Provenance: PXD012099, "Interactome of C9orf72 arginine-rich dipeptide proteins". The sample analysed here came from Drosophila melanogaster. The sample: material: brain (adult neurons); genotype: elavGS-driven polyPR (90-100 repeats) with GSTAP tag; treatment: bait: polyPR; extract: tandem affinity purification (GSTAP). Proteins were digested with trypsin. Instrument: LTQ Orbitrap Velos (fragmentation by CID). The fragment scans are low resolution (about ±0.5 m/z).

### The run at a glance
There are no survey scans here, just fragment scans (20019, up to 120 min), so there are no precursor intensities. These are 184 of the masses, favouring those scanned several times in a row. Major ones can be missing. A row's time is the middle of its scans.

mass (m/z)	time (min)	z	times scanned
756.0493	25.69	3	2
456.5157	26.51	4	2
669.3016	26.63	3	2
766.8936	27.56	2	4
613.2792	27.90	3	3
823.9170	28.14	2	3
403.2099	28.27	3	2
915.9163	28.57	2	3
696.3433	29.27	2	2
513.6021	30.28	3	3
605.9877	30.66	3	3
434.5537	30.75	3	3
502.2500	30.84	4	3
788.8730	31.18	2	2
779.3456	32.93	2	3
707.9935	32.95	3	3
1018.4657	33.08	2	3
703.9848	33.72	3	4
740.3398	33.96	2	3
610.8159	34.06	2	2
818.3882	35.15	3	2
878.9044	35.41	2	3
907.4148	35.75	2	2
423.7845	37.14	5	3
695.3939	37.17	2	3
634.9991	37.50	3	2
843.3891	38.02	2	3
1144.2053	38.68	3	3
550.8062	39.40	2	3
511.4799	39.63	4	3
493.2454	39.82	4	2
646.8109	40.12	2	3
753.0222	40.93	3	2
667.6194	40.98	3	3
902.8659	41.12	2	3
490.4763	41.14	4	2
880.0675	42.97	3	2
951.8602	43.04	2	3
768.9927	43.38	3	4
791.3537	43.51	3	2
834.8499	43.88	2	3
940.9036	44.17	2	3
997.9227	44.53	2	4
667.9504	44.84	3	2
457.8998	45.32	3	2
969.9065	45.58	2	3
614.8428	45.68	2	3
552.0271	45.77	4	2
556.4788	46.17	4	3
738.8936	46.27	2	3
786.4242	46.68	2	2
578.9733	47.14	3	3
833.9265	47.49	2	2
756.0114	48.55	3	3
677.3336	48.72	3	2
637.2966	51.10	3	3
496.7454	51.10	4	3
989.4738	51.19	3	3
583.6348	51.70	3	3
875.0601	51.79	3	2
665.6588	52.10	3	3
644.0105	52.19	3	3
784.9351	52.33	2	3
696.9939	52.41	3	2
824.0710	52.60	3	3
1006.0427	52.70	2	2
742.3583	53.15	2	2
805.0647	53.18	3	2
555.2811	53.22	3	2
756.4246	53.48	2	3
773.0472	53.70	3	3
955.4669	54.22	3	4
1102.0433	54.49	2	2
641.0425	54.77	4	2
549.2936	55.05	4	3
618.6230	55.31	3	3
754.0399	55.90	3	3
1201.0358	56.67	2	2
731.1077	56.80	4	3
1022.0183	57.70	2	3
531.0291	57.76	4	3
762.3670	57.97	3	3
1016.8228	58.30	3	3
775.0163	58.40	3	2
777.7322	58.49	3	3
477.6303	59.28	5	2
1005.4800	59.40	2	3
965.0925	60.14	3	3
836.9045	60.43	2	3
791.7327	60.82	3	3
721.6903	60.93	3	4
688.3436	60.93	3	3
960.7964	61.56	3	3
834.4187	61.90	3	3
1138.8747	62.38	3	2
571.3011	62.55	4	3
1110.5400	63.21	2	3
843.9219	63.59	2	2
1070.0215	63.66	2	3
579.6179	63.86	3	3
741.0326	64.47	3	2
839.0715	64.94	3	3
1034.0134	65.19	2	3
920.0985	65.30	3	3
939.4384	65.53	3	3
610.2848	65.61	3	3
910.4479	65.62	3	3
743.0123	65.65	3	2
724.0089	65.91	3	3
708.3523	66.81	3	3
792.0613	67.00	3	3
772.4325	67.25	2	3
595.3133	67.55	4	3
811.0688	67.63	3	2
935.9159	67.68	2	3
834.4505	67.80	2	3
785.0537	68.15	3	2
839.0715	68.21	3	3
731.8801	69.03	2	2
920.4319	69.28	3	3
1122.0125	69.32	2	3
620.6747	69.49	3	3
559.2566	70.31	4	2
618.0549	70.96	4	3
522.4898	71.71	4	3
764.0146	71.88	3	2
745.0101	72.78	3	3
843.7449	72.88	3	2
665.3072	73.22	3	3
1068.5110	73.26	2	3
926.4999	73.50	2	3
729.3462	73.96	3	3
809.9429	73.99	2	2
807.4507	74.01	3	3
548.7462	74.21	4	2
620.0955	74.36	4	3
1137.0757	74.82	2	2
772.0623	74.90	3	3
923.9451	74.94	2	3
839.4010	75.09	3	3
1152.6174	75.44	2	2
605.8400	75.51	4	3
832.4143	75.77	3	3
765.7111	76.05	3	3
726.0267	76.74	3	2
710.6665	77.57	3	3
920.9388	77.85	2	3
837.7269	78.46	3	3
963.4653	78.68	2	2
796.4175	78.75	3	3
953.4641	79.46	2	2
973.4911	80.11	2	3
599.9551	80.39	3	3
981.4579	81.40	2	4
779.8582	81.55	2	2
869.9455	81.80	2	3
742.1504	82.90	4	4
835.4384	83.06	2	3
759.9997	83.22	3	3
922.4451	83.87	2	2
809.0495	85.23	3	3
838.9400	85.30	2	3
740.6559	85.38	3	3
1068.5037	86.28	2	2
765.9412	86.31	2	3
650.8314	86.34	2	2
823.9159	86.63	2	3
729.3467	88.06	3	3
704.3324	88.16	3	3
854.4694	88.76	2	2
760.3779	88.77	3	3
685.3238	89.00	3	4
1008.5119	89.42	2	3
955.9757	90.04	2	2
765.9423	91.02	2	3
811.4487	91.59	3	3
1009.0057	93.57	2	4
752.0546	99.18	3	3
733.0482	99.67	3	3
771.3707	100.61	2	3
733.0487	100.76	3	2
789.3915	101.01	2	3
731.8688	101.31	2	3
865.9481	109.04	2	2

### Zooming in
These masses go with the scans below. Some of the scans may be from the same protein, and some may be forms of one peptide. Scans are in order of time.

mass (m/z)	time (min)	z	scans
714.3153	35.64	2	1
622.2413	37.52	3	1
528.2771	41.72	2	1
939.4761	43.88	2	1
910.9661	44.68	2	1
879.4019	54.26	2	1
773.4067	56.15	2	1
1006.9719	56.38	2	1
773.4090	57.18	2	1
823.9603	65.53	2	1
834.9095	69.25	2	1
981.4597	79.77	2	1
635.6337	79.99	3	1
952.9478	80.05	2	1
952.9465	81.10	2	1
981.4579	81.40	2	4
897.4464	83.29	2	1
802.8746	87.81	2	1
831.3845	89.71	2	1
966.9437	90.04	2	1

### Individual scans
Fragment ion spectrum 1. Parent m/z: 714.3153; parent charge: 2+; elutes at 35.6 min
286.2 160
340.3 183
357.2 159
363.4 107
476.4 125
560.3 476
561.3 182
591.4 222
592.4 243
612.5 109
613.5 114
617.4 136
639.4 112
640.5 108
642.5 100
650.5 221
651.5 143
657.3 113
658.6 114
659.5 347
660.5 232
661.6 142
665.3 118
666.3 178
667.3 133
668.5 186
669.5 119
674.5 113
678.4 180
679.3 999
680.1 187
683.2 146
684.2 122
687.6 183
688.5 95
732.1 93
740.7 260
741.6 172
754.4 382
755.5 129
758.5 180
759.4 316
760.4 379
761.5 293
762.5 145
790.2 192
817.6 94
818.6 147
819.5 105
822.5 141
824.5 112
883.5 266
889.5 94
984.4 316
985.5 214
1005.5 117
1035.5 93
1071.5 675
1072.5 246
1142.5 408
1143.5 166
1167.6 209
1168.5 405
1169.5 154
Suggested sequence: [Carbamidomethyl]-NNASTEYDLTDK, probability 0.45 / something unlisted, probability 0.55
Source protein: Large ribosomal subunit protein uL3 (RpL3, O16797), if the peptide is right
Fragment ions: b2 = 286.2, b3-NH3 = 340.3, b3 = 357.2, y4 = 476.4, y5 = 591.4, b6-NH3 = 657.3, y6 = 754.4, y6 M+1 = 755.5, y7 = 883.5, y8 = 984.4, y8 M+1 = 985.5, y9 = 1071.5, y9 M+1 = 1072.5, y10 = 1142.5, y10 M+1 = 1143.5

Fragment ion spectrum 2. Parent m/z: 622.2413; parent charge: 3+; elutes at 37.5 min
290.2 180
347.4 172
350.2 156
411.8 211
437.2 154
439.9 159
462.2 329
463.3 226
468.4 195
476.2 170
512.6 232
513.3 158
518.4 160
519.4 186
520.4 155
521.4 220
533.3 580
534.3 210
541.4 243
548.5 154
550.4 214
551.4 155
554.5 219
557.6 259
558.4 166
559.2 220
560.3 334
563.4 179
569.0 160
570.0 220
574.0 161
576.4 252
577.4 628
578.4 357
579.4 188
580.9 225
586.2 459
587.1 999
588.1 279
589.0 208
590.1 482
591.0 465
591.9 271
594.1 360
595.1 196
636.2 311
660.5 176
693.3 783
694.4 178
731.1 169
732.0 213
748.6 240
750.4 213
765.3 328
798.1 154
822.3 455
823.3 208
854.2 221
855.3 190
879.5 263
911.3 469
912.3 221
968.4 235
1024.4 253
Suggested sequence: GTVDFDEFMEVMTGGDD, probability 0.45 / something unlisted, probability 0.55
Source protein: Troponin C, isoform 1 (TpnC41C, P47947), if the peptide is right
Fragment ions: b10-H2O++ = 577.4, b10++ = 586.2, b11++ = 636.2, b8 = 911.3, b8 M+1 = 912.3

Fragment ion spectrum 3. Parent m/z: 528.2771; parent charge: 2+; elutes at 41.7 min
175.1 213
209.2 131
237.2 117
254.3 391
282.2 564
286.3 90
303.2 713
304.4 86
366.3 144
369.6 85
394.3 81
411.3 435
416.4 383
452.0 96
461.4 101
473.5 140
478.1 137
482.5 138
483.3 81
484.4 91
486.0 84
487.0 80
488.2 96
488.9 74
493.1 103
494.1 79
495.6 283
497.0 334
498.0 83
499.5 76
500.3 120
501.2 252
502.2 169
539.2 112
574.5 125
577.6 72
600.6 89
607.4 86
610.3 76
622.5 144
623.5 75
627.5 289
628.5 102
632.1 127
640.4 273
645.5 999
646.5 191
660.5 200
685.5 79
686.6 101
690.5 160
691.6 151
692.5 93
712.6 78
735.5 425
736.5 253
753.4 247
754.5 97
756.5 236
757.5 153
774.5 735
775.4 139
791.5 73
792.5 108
Suggested sequence: [Gln->pyro-Glu]-QK[Acetyl]EDNIKR, probability 0.70 / something unlisted, probability 0.30
Source protein: Cilia- and flagella-associated protein 91 (CG15143-RA, B5X551), if the peptide is right
Fragment ions: y1 = 175.1, a2 = 254.3, b2 = 282.2, y2-NH3 = 286.3, y2 = 303.2, b3-NH3 = 394.3, b3 = 411.3, y3 = 416.4, y5-H2O = 627.5, b5 = 640.4, y5 = 645.5, y5 M+1 = 646.5, b6-H2O = 735.5, b6-H2O M+1 = 736.5, b6 = 753.4, b6 M+1 = 754.5, y6-H2O = 756.5, y6 = 774.5, y6 M+1 = 775.4

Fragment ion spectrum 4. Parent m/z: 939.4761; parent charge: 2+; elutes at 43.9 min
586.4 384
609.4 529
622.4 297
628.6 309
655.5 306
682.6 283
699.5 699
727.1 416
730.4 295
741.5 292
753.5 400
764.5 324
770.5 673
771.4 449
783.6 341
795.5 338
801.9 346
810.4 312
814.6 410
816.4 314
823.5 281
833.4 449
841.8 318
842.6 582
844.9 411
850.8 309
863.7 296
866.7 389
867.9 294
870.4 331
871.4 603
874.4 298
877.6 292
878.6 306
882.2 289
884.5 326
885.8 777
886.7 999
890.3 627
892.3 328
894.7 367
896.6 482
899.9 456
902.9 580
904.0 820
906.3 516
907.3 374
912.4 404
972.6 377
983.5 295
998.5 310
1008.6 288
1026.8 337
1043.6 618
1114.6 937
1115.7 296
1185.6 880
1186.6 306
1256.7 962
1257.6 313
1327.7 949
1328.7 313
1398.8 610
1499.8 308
Suggested sequence: [Carbamidomethyl]-LKEEAAATTAAAAAATTTSA, probability 0.70 / something unlisted, probability 0.30
Source protein: Large ribosomal subunit protein uL3 (RpL3, O16797), if the peptide is right
Fragment ions: y7 = 622.4, b6 = 699.5, b16-H2O++ = 741.5, y9 = 764.5, b7 = 770.5, b8 = 871.4, y11 = 906.3, y11 M+1 = 907.3, b9 = 972.6, b10 = 1043.6, b11 = 1114.6, b11 M+1 = 1115.7, b12 = 1185.6, b12 M+1 = 1186.6, b13 = 1256.7, b13 M+1 = 1257.6, b14 = 1327.7, b14 M+1 = 1328.7, b15 = 1398.8, b16 = 1499.8

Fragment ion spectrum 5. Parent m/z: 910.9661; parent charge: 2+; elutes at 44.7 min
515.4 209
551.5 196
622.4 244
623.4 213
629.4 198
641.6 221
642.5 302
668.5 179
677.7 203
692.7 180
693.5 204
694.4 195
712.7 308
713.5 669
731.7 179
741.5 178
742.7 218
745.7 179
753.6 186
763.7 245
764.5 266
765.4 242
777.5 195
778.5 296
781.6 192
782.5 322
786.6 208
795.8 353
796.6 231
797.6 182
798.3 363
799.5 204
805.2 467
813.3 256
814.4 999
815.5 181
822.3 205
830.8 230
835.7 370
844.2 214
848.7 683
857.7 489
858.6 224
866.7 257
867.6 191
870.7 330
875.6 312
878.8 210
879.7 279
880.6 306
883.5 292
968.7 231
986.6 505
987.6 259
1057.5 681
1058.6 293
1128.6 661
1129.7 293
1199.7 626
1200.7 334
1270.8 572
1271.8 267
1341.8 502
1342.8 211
Suggested sequence: LKEEAAATTAAAAAATTTSA, probability 0.99
Source protein: Large ribosomal subunit protein uL3 (RpL3, O16797)
Fragment ions: y6 = 551.5, y7 = 622.4, b6 = 642.5, y8 = 693.5, b7 = 713.5, y9 = 764.5, a8 = 786.6, b8 = 814.4, b8 M+1 = 815.5, y10 = 835.7, b19++ = 866.7, b10 = 986.6, b10 M+1 = 987.6, b11 = 1057.5, b11 M+1 = 1058.6, b12 = 1128.6, b12 M+1 = 1129.7, b13 = 1199.7, b13 M+1 = 1200.7, b14 = 1270.8, b14 M+1 = 1271.8, b15 = 1341.8, b15 M+1 = 1342.8

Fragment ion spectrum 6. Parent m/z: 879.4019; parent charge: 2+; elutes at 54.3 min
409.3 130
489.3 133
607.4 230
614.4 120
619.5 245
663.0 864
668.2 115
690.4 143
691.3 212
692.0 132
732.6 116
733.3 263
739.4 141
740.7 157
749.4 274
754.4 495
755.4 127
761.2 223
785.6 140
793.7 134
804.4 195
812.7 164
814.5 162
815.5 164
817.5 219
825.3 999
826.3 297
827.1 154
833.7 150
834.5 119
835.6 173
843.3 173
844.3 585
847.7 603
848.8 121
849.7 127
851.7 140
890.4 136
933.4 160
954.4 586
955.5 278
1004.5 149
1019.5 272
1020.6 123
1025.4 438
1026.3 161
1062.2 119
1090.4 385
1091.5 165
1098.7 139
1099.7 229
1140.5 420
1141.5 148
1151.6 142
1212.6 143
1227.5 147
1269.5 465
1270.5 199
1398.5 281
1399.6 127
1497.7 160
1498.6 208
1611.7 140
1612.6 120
Suggested sequence: FLVEEDAEAM[Oxidation]M[Oxidation]AELK, probability 0.99
Source protein: Troponin C, isoform 1 (TpnC41C, P47947)
Fragment ions: b4 = 489.3, y5 = 607.4, b6 = 733.3, y13++ = 749.4, y6 = 754.4, y6 M+1 = 755.4, b7 = 804.4, y7 = 825.3, y7 M+1 = 826.3, b8 = 933.4, y8 = 954.4, y8 M+1 = 955.5, b9 = 1004.5, y9 = 1025.4, y9 M+1 = 1026.3, y10 = 1140.5, y10 M+1 = 1141.5, b10 = 1151.6, y11 = 1269.5, y11 M+1 = 1270.5, y12 = 1398.5, y12 M+1 = 1399.6, y13 = 1497.7, b13 = 1498.6, b14 = 1611.7, b14 M+1 = 1612.6

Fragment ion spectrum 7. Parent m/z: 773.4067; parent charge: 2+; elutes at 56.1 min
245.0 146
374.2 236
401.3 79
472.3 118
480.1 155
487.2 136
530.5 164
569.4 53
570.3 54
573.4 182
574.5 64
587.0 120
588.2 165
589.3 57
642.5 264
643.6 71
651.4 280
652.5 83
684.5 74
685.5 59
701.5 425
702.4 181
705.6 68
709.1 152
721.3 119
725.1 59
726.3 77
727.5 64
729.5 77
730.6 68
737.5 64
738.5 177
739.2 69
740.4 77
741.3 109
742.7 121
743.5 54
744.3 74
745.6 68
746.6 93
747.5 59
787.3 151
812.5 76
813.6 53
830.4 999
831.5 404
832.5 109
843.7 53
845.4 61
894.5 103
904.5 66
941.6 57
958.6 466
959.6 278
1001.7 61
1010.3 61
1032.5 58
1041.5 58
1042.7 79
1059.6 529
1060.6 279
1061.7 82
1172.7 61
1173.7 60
Suggested sequence: [Acetyl]-SDELTKEQTALLR, probability 0.99
Source protein: Troponin C, isoform 1 (TpnC41C, P47947)
Fragment ions: b2 = 245.0, b3 = 374.2, y3 = 401.3, y4 = 472.3, y8++ = 480.1, b4 = 487.2, y9++ = 530.5, b5-H2O = 570.3, y5 = 573.4, y5 M+1 = 574.5, y10++ = 587.0, b5 = 588.2, b5 M+1 = 589.3, y11-H2O++ = 642.5, y11++ = 651.4, y6-NH3 = 684.5, y6 = 701.5, y6 M+1 = 702.4, y12++ = 709.1, y7-H2O = 812.5, y7 = 830.4, y7 M+1 = 831.5, b7 = 845.4, y8-NH3 = 941.6, y8 = 958.6, y8 M+1 = 959.6, y9-H2O = 1041.5, y9-NH3 = 1042.7, y9 = 1059.6, y9 M+1 = 1060.6, y10 = 1172.7

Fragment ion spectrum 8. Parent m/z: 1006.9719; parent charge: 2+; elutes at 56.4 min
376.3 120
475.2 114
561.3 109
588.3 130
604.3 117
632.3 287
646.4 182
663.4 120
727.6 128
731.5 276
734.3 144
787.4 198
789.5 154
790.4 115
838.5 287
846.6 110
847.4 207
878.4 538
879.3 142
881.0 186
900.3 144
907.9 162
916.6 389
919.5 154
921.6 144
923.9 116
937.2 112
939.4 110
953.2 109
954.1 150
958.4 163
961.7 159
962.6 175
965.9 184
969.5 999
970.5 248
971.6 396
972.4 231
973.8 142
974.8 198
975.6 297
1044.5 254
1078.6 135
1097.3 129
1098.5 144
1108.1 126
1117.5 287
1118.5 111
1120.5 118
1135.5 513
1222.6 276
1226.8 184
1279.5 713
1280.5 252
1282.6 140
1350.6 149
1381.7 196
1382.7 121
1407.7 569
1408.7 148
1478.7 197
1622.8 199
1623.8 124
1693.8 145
Suggested sequence: no reliable match

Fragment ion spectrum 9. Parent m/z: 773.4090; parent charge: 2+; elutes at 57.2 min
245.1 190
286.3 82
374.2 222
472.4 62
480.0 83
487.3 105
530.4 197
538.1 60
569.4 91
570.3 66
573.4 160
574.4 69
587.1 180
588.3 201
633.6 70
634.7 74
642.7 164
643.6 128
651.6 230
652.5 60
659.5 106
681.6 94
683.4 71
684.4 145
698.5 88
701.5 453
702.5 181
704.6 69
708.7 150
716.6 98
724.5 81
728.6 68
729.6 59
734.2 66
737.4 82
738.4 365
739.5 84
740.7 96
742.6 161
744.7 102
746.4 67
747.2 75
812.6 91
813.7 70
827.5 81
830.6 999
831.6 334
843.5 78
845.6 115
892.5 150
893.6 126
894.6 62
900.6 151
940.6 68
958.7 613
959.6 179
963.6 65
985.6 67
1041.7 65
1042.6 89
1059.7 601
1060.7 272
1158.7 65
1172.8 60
Same precursor as scan 7. Recurring here: scan 7's y7, y8, y8++, y9, y9++, y10, y10++ and y11++.
Suggested sequence: [Acetyl]-SDELTKEQTALLR, probability 0.99
Source protein: Troponin C, isoform 1 (TpnC41C, P47947)
Fragment ions: b2 = 245.1, b3 = 374.2, y4 = 472.4, y8++ = 480.0, b4 = 487.3, y9++ = 530.4, y5 = 573.4, y5 M+1 = 574.4, y10++ = 587.1, b5 = 588.3, y11++ = 651.6, y6-H2O = 683.4, b6-H2O = 698.5, y6 = 701.5, y6 M+1 = 702.5, b6 = 716.6, y7-H2O = 812.6, b7-H2O = 827.5, y7 = 830.6, y7 M+1 = 831.6, b7 = 845.6, y8-H2O = 940.6, y8 = 958.7, y8 M+1 = 959.6, y9-H2O = 1041.7, y9-NH3 = 1042.6, y9 = 1059.7, y9 M+1 = 1060.7, y10 = 1172.8

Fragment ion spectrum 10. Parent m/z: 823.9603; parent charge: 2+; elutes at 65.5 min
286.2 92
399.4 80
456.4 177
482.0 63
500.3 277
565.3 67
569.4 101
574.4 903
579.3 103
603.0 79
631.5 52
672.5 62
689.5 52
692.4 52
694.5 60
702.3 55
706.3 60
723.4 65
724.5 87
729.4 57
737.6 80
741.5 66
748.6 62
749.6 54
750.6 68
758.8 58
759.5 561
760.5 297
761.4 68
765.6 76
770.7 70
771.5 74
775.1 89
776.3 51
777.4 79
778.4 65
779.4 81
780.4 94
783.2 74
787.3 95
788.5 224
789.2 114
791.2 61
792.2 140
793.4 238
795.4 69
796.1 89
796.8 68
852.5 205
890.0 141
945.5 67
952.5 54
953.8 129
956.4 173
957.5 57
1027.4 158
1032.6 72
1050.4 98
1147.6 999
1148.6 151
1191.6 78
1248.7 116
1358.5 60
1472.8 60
Suggested sequence: [Carbamidomethyl]-VELTPPTPADIPAIR, probability 0.40 / VE[Carbamidomethyl]LTPPTPADIPAIR, probability 0.30 / something unlisted, probability 0.30
Source protein: ATP synthase subunit g (ATPsynG, Q9VKM3), if the peptide is right
Fragment ions for the first candidate: b2 = 286.2, b3 = 399.4, y4 = 456.4, b4 = 500.3, y11-H2O++ = 565.3, y5 = 569.4, y11++ = 574.4, b5-H2O = 579.3, b7-H2O = 777.4, b7 = 795.4, y8 = 852.5, b9-H2O = 945.5, y10-H2O = 1032.6, y11 = 1147.6, y11 M+1 = 1148.6, b11 = 1191.6, y12 = 1248.7, b14 = 1472.8

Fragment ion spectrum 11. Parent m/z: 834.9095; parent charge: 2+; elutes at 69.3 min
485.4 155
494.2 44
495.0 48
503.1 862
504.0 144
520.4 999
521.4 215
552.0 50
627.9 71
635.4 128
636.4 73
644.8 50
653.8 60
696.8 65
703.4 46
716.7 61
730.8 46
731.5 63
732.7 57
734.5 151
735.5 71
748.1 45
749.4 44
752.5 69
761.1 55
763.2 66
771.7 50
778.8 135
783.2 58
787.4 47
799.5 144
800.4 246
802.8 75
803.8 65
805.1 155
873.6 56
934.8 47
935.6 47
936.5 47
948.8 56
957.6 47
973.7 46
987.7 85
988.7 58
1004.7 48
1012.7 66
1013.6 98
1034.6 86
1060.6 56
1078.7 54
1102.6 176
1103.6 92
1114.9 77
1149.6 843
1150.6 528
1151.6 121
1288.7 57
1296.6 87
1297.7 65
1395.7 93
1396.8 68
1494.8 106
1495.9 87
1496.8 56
Suggested sequence: [Acetyl]-AYSWDNRVDFVVR, probability 0.99
Source protein: GH15296p (Scp1, Q8MSI2)
Fragment ions: y8++ = 503.1, y4 = 520.4, y4 M+1 = 521.4, y5 = 635.4, y6 = 734.5, y6 M+1 = 735.5, y12++ = 778.8, y7-NH3 = 873.6, b7 = 935.6, y8-NH3 = 987.7, y8-NH3 M+1 = 988.7, y8 = 1004.7, b8 = 1034.6, y9-NH3 = 1102.6, y9-NH3 M+1 = 1103.6, b9 = 1149.6, b9 M+1 = 1150.6, y10-NH3 = 1288.7, b10 = 1296.6, b10 M+1 = 1297.7, b11 = 1395.7, b11 M+1 = 1396.8, b12 = 1494.8, b12 M+1 = 1495.9

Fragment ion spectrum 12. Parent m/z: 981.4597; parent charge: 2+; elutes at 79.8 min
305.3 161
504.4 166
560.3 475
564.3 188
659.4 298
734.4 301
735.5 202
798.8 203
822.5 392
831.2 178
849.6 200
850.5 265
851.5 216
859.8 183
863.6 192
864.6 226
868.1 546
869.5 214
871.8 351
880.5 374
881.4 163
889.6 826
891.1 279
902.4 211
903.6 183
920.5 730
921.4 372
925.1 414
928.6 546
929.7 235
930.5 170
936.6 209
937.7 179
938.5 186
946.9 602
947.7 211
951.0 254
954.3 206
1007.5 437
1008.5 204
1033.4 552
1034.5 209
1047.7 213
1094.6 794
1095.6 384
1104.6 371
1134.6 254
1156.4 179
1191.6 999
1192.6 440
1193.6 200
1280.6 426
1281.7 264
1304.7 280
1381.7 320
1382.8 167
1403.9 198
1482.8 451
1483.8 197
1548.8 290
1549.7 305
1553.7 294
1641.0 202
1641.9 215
Suggested sequence: NLWDEISAIADDDKD[Carbamidomethyl]GK, probability 0.40 / NLWDEISAIADD[Carbamidomethyl]DKDGK, probability 0.15 / NLWDEISAIADDDK[Carbamidomethyl]DGK, probability 0.10 / NLWDEISAIADDD[Carbamidomethyl]KDGK, probability 0.05 / something unlisted, probability 0.30
Source protein: GH15296p (Scp1, Q8MSI2), if the peptide is right
Fragment ions for the first candidate: y4 = 504.4, y6 = 734.4, y7 = 849.6, y15++ = 868.1, y8-H2O = 902.4, y8 = 920.5, y8 M+1 = 921.4, y9 = 1033.4, y9 M+1 = 1034.5, y10 = 1104.6, y11 = 1191.6, y11 M+1 = 1192.6, y12 = 1304.7, y14 = 1548.8, y14 M+1 = 1549.7

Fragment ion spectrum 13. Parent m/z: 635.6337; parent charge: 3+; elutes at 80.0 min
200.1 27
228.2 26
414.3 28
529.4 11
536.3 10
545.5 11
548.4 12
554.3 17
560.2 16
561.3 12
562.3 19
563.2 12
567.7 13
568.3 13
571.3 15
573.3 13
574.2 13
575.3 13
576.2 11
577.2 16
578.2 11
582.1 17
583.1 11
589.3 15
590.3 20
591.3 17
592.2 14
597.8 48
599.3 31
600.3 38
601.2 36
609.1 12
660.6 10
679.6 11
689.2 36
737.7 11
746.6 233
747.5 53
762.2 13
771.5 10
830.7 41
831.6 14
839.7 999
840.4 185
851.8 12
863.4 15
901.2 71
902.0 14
Suggested sequence: NLWDEISAIADDDKDGK, probability 0.90
Source protein: GH15296p (Scp1, Q8MSI2)
Fragment ions: a2 = 200.1, b2 = 228.2, b3 = 414.3, y16+++ = 597.8, y13++ = 689.2, y14++ = 746.6, y15++ = 839.7

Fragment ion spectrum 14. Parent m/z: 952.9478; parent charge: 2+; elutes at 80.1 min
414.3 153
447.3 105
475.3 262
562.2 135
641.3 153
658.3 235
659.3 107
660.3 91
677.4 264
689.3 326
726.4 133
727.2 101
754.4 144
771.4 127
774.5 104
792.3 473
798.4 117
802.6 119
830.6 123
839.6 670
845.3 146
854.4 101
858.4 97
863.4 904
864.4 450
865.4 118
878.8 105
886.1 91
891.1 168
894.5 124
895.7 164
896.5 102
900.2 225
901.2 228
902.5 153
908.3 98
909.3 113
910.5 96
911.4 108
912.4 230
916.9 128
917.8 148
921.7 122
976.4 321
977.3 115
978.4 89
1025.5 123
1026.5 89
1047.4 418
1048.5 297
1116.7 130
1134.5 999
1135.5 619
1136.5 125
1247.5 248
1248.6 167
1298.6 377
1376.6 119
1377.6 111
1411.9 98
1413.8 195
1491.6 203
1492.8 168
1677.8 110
Same neutral mass as scan 13, in a different charge state and at about the same time. Shared peaks include that scan's b3, y13++ and y15++.
Suggested sequence: NLWDEISAIADDDKDGK, probability 0.99
Source protein: GH15296p (Scp1, Q8MSI2)
Fragment ions: b3 = 414.3, y4 = 447.3, y5 = 562.2, b5-NH3 = 641.3, b5 = 658.3, b5 M+1 = 659.3, y6 = 677.4, y13++ = 689.3, b6-NH3 = 754.4, b6 = 771.4, y7 = 792.3, y15++ = 839.6, y8-H2O = 845.3, b7 = 858.4, y8 = 863.4, y8 M+1 = 864.4, b8-H2O = 911.4, b8-NH3 = 912.4, y9 = 976.4, y9 M+1 = 977.3, b9-NH3 = 1025.5, b9-NH3 M+1 = 1026.5, y10 = 1047.4, y10 M+1 = 1048.5, y11 = 1134.5, y11 M+1 = 1135.5, y12 = 1247.5, y12 M+1 = 1248.6, y13 = 1376.6, y13 M+1 = 1377.6, y14 = 1491.6, y14 M+1 = 1492.8, y15 = 1677.8

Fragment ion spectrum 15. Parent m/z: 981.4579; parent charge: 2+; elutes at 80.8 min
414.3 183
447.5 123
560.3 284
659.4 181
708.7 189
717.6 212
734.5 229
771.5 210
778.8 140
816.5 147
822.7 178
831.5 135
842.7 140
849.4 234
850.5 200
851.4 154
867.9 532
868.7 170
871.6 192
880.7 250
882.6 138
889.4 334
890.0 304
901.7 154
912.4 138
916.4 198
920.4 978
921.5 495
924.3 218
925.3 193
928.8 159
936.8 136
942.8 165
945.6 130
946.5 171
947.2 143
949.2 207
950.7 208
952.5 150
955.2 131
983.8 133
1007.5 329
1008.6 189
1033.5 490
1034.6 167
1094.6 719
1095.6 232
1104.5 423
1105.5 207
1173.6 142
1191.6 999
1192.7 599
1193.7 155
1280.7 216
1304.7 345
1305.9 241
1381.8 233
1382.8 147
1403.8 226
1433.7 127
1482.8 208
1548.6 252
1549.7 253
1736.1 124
Suggested sequence: NLWDEISAIADD[Carbamidomethyl]DKDGK, probability 0.35 / NLWDEISAIADDD[Carbamidomethyl]KDGK, probability 0.25 / NLWDEISAIADDDKD[Carbamidomethyl]GK, probability 0.05 / NLWDEISAIAD[Carbamidomethyl]DDKDGK, probability 0.05 / something unlisted, probability 0.30
Source protein: GH15296p (Scp1, Q8MSI2), if the peptide is right
Fragment ions for the first candidate: b3 = 414.3, y13++ = 717.6, y6 = 734.5, b6 = 771.5, b14++ = 822.7, y7 = 849.4, y15++ = 867.9, b8-NH3 = 912.4, y8 = 920.4, y8 M+1 = 921.5, y9 = 1033.5, y9 M+1 = 1034.6, y10 = 1104.5, y10 M+1 = 1105.5, y11-H2O = 1173.6, y11 = 1191.6, y11 M+1 = 1192.7, y12 = 1304.7, y12 M+1 = 1305.9, y13 = 1433.7, y14 = 1548.6, y14 M+1 = 1549.7

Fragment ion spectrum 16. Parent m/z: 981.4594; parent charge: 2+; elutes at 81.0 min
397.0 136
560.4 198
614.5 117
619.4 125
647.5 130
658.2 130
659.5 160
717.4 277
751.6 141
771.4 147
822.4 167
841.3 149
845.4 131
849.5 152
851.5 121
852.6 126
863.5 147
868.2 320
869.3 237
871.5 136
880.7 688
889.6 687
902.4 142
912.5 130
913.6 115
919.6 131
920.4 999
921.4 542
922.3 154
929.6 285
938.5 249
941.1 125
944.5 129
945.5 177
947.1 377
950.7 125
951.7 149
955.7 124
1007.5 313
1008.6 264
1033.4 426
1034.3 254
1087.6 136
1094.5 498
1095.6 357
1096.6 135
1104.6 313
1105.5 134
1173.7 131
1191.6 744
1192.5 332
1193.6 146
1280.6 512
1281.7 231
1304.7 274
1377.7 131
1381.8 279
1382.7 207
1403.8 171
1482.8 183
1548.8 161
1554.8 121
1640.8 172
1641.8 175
Suggested sequence: NLWDEISAIADDD[Carbamidomethyl]KDGK, probability 0.30 / NLWDEISAIADDDKD[Carbamidomethyl]GK, probability 0.20 / NLWDEISAIADD[Carbamidomethyl]DKDGK, probability 0.10 / NLWDEISAIAD[Carbamidomethyl]DDKDGK, probability 0.10 / something unlisted, probability 0.30
Source protein: GH15296p (Scp1, Q8MSI2), if the peptide is right
Fragment ions for the first candidate: y5 = 619.4, b5 = 658.2, y13++ or y6-NH3 = 717.4, b6 = 771.4, b14++ = 822.4, b7-NH3 = 841.3, y7 = 849.5, y15++ = 868.2, y8-H2O = 902.4, b8-NH3 = 912.5, y8 = 920.4, y8 M+1 = 921.4, b8 = 929.6, y9 = 1033.4, y9 M+1 = 1034.3, y10 = 1104.6, y10 M+1 = 1105.5, y11 = 1191.6, y11 M+1 = 1192.5, y12 = 1304.7, y14 = 1548.8

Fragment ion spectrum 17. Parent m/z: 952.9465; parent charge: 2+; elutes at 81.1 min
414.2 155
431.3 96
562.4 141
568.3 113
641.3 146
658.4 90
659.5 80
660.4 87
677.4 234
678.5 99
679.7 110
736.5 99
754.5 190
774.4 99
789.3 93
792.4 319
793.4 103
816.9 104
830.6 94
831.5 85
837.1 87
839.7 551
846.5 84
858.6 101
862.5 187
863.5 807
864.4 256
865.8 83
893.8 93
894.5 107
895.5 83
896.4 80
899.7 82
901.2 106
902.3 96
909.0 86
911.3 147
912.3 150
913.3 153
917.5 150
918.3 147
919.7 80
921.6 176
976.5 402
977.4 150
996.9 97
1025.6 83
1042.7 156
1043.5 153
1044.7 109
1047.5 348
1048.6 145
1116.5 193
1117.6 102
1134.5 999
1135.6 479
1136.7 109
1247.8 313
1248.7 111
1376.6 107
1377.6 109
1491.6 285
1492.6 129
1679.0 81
Same precursor as scan 14. The peaks in common include scan 14's y8, y9, y10, y11, y12, y13, y14 and y15++.
Suggested sequence: NLWDEISAIADDDKDGK, probability 0.99
Source protein: GH15296p (Scp1, Q8MSI2)
Fragment ions: b3 = 414.2, y5 = 562.4, b5-NH3 = 641.3, b5 = 658.4, y6-NH3 = 660.4, y6 = 677.4, y6 M+1 = 678.5, y7-H2O = 774.4, y7 = 792.4, y7 M+1 = 793.4, y15-H2O++ or a7 = 830.6, y15++ = 839.7, b7 = 858.6, y8 = 863.5, y8 M+1 = 864.4, y9 = 976.5, y9 M+1 = 977.4, b9-NH3 = 1025.6, b9 = 1042.7, y10 = 1047.5, y10 M+1 = 1048.6, y11-H2O = 1116.5, y11-H2O M+1 = 1117.6, y11 = 1134.5, y11 M+1 = 1135.6, y12 = 1247.8, y12 M+1 = 1248.7, y13 = 1376.6, y13 M+1 = 1377.6, y14 = 1491.6, y14 M+1 = 1492.6

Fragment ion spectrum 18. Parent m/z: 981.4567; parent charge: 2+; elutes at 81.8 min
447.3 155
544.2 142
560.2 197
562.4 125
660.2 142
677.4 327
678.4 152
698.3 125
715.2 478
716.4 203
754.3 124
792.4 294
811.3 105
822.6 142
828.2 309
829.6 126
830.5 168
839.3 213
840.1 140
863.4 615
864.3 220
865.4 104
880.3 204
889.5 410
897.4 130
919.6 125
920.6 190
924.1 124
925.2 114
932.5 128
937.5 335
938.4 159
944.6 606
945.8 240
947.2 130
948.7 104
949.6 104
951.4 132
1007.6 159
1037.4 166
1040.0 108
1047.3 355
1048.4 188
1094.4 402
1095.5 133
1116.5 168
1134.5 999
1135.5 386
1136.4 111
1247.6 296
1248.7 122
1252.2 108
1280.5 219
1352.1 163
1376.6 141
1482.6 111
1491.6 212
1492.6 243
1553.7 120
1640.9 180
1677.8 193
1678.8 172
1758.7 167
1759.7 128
Compared with scan 14, this peptide measures about 57.02 Da heavier. Recurring here: scan 14's y8, y10, y11, y12, y13, y14, y15 and y15++. Shifted by that mass: scan 14's b5 to 715.2, b6 to 828.2.
Suggested sequence: [Carbamidomethyl]-NLWDEISAIADDDKDGK, probability 0.50 / something unlisted, probability 0.50
Source protein: GH15296p (Scp1, Q8MSI2), if the peptide is right
Fragment ions: y4 = 447.3, y5-H2O = 544.2, y5 = 562.4, y6-NH3 = 660.2, y6 = 677.4, y6 M+1 = 678.4, b5-NH3 = 698.3, b5 = 715.2, b5 M+1 = 716.4, y7 = 792.4, b6-NH3 = 811.3, b14++ = 822.6, b6 = 828.2, y15++ = 839.3, y8 = 863.4, y8 M+1 = 864.3, b7-H2O = 897.4, y10 = 1047.3, y10 M+1 = 1048.4, y11-H2O = 1116.5, y11 = 1134.5, y11 M+1 = 1135.5, y12 = 1247.6, y12 M+1 = 1248.7, y13 = 1376.6, y14 = 1491.6, y14 M+1 = 1492.6, y15 = 1677.8, y15 M+1 = 1678.8, b15 = 1758.7, b15 M+1 = 1759.7

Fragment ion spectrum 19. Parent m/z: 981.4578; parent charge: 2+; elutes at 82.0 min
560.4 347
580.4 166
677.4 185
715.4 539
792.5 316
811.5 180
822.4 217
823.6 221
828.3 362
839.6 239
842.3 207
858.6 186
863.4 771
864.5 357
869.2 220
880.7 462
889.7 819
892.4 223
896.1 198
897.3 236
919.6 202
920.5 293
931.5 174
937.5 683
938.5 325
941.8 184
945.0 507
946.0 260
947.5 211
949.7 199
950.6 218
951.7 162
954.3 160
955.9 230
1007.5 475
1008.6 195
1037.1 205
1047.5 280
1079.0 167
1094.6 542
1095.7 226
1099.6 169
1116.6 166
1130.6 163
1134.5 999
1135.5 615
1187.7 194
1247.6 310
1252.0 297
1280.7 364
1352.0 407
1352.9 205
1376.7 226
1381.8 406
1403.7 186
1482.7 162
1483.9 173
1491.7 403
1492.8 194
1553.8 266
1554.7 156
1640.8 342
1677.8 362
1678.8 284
Relative to scan 14, this peptide measures about 57.02 Da heavier. Shared peaks include that scan's y8, y10, y11, y12, y13, y14, y15 and y15++. Shifted by that mass: scan 14's b5 to 715.4, b6 to 828.3.
Suggested sequence: [Carbamidomethyl]-NLWDEISAIADDDKDGK, probability 0.85 / something unlisted, probability 0.15
Source protein: GH15296p (Scp1, Q8MSI2)
Fragment ions: y6 = 677.4, b5 = 715.4, y7 = 792.5, b6-NH3 = 811.5, b14++ = 822.4, b6 = 828.3, y15++ = 839.6, y8 = 863.4, y8 M+1 = 864.5, y16++ = 896.1, y10 = 1047.5, b9 = 1099.6, y11 = 1134.5, y11 M+1 = 1135.5, y12 = 1247.6, y13 = 1376.7, y14 = 1491.7, y14 M+1 = 1492.8, y15 = 1677.8, y15 M+1 = 1678.8

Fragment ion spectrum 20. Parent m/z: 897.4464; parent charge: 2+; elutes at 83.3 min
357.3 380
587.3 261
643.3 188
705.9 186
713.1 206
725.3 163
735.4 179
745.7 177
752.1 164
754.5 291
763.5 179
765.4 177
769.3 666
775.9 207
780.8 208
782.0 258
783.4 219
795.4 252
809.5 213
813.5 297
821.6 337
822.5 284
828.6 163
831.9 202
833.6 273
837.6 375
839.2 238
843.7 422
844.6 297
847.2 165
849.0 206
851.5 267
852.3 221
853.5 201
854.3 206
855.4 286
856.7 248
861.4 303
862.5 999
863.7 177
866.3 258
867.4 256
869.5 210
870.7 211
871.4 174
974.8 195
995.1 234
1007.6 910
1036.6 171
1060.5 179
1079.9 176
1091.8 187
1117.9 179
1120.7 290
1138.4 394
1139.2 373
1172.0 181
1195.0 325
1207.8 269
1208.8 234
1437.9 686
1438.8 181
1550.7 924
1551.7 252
Suggested sequence: DITE[Carbamidomethyl]ASIWDSYVLPK, probability 0.40 / [Carbamidomethyl]-DITEASIWDSYVLPK, probability 0.15 / D[Carbamidomethyl]ITEASIWDSYVLPK, probability 0.10 / something unlisted, probability 0.35
Source protein: Small ribosomal subunit protein eS26 (RpS26, P13008), if the peptide is right
Fragment ions for the first candidate: y3 = 357.3, b5 = 587.3, b7-H2O = 769.3, y13++ = 783.4, y7 = 821.6, y8 = 1007.6, y9 = 1120.7, y10 = 1207.8, y10 M+1 = 1208.8, b12 = 1437.9, b12 M+1 = 1438.8, b13 = 1550.7, b13 M+1 = 1551.7

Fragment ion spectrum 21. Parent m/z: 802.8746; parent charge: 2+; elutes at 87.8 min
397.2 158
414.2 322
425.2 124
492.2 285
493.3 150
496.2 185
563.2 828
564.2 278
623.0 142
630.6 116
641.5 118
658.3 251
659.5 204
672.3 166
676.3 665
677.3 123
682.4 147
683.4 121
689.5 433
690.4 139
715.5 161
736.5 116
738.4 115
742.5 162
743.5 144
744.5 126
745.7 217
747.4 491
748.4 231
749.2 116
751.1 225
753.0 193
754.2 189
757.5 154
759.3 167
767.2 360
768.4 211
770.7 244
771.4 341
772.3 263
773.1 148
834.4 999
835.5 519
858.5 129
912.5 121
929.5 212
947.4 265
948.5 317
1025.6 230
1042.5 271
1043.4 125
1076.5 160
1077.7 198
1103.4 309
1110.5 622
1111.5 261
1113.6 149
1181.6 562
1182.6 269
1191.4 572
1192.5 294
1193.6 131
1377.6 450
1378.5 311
Compared with scan 17, the neutral mass is about 300.14 Da lighter. Shared peaks include that scan's b3, b5, b7 and b9. Shifted by that mass: scan 17's y7 to 492.2 (y4 here), y8 to 563.2 (y5 here), y9 to 676.3 (y6 here), y10 to 747.4 (y7 here), y11 to 834.4 (y8 here).
Suggested sequence: NLWDEISAIADDDK, probability 0.99
Source protein: GH15296p (Scp1, Q8MSI2)
Fragment ions: b3-NH3 = 397.2, b3 = 414.2, y4 = 492.2, y5 = 563.2, y5 M+1 = 564.2, b5 = 658.3, y6 = 676.3, y6 M+1 = 677.3, y12++ = 689.5, y7 = 747.4, y7 M+1 = 748.4, b6 = 771.4, y8 = 834.4, y8 M+1 = 835.5, b7 = 858.5, b8-NH3 = 912.5, b8 = 929.5, y9 = 947.4, b9 = 1042.5, b9 M+1 = 1043.4, y10 = 1076.5, b10 = 1113.6, y11 = 1191.4, y11 M+1 = 1192.5, y12 = 1377.6, y12 M+1 = 1378.5

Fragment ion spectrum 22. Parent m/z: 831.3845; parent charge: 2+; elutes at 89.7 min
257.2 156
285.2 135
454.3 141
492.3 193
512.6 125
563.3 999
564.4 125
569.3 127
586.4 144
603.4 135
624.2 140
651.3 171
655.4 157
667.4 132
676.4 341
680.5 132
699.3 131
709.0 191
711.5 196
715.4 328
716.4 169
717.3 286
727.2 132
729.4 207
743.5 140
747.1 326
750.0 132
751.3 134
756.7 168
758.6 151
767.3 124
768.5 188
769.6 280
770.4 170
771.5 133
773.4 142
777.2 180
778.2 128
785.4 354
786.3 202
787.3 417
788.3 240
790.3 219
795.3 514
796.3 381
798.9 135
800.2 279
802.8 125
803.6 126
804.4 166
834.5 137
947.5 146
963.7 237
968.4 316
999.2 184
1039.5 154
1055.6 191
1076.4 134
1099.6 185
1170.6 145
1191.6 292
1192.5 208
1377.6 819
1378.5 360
Compared with scan 21, this peptide measures about 57.02 Da heavier. Recurring here: scan 21's y4, y5, y6, y8, y9, y10, y11 and y12. Moved by the same mass: scan 21's b5 to 715.4, b9 to 1099.6, b10 to 1170.6.
Suggested sequence: [Carbamidomethyl]-NLWDEISAIADDDK, probability 0.70 / something unlisted, probability 0.30
Source protein: GH15296p (Scp1, Q8MSI2), if the peptide is right
Fragment ions: a2 = 257.2, b2 = 285.2, b3-NH3 = 454.3, y4 = 492.3, y5 = 563.3, y5 M+1 = 564.4, b4-NH3 = 569.3, b4 = 586.4, y6 = 676.4, b5 = 715.4, b5 M+1 = 716.4, y7-H2O = 729.4, y8 = 834.5, y9 = 947.5, b8-H2O = 968.4, y10 = 1076.4, b9 = 1099.6, b10 = 1170.6, y11 = 1191.6, y11 M+1 = 1192.5, y12 = 1377.6, y12 M+1 = 1378.5

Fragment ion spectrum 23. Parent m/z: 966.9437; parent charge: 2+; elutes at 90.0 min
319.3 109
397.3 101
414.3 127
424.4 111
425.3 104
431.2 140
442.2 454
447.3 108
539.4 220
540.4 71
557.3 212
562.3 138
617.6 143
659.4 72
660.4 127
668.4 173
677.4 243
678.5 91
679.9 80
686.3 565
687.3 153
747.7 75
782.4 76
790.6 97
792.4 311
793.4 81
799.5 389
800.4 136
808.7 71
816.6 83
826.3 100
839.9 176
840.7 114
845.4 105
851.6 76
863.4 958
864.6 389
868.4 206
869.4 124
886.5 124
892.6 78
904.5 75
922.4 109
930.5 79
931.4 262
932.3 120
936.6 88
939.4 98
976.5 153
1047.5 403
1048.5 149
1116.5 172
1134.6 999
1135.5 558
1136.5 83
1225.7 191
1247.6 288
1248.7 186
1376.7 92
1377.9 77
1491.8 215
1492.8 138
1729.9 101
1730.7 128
Against scan 14, the neutral mass is about 27.99 Da heavier. Recurring here: that scan's y7, y8, y9, y10, y11, y12, y13 and y14. Shifted by that mass: scan 14's b3 to 442.2, b5 to 686.3, b6 to 799.5, b7 to 886.5.
Suggested sequence: [Formyl]-NLWDEISAIADDDKDGK, probability 0.85 / something unlisted, probability 0.15
Source protein: GH15296p (Scp1, Q8MSI2)
Fragment ions: y3 = 319.3, a3 = 414.3, b3-H2O = 424.4, b3 = 442.2, y4 = 447.3, b4-H2O = 539.4, b4 = 557.3, y5 = 562.3, y6-H2O = 659.4, y6-NH3 = 660.4, b5-H2O = 668.4, y6 = 677.4, y6 M+1 = 678.5, y13-H2O++ = 679.9, b5 = 686.3, b5 M+1 = 687.3, b6-NH3 = 782.4, y7 = 792.4, y7 M+1 = 793.4, b6 = 799.5, b6 M+1 = 800.4, y8-H2O = 845.4, y8 = 863.4, y8 M+1 = 864.6, b7-H2O = 868.4, b7 = 886.5, b8-H2O = 939.4, y9 = 976.5, y10 = 1047.5, y10 M+1 = 1048.5, y11-H2O = 1116.5, y11 = 1134.6, y11 M+1 = 1135.5, y12 = 1247.6, y12 M+1 = 1248.7, y13 = 1376.7, y13 M+1 = 1377.9, y14 = 1491.8, y14 M+1 = 1492.8, b15 = 1729.9

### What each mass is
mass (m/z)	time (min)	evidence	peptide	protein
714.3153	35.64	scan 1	[Carbamidomethyl]-NNASTEYDLTDK (only a guess)	RpL3, if the peptide is right
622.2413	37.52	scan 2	GTVDFDEFMEVMTGGDD (only a guess)	TpnC41C, if the peptide is right
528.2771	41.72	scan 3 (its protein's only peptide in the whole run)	[Gln->pyro-Glu]-QK[Acetyl]EDNIKR (uncertain)	Cilia- and flagella-associated protein 91 (B5X551), if the peptide is right (rests on one peptide)
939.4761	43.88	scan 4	[Carbamidomethyl]-LKEEAAATTAAAAAATTTSA (uncertain)	RpL3, if the peptide is right
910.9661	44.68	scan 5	LKEEAAATTAAAAAATTTSA	RpL3
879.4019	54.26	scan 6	FLVEEDAEAM[Oxidation]M[Oxidation]AELK	TpnC41C
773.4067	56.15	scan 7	[Acetyl]-SDELTKEQTALLR	TpnC41C
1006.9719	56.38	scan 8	not assigned	-
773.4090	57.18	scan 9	[Acetyl]-SDELTKEQTALLR	TpnC41C
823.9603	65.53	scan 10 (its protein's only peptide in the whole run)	[Carbamidomethyl]-VELTPPTPADIPAIR (only a guess)	ATPsynG, if the peptide is right (rests on one peptide)
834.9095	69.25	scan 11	[Acetyl]-AYSWDNRVDFVVR	Scp1
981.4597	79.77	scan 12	NLWDEISAIADDDKD[Carbamidomethyl]GK (only a guess)	Scp1, if the peptide is right
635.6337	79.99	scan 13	NLWDEISAIADDDKDGK	Scp1
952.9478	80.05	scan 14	NLWDEISAIADDDKDGK	Scp1
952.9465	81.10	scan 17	NLWDEISAIADDDKDGK	Scp1
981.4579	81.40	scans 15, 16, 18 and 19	[Carbamidomethyl]-NLWDEISAIADDDKDGK	Scp1
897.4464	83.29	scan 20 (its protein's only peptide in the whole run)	DITE[Carbamidomethyl]ASIWDSYVLPK (only a guess)	RpS26, if the peptide is right (rests on one peptide)
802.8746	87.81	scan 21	NLWDEISAIADDDK	Scp1
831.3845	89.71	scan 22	[Carbamidomethyl]-NLWDEISAIADDDK (uncertain)	Scp1, if the peptide is right
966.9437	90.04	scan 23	[Formyl]-NLWDEISAIADDDKDGK	Scp1

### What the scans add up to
- Scans 6, 7 and 9: 2 peptides of Troponin C, isoform 1 (TpnC41C, P47947). These scans cover residues 2-14 and 76-90 of its 154 residues. Scan 2 may belong here too.
- Scans 11, 13, 14, 17, 19, 21 and 23: 3 peptides of GH15296p (Scp1, Q8MSI2). These scans cover residues 2-14 and 60-76 of its 189 residues. Scans 12, 15, 16, 18 and 22 may belong here too.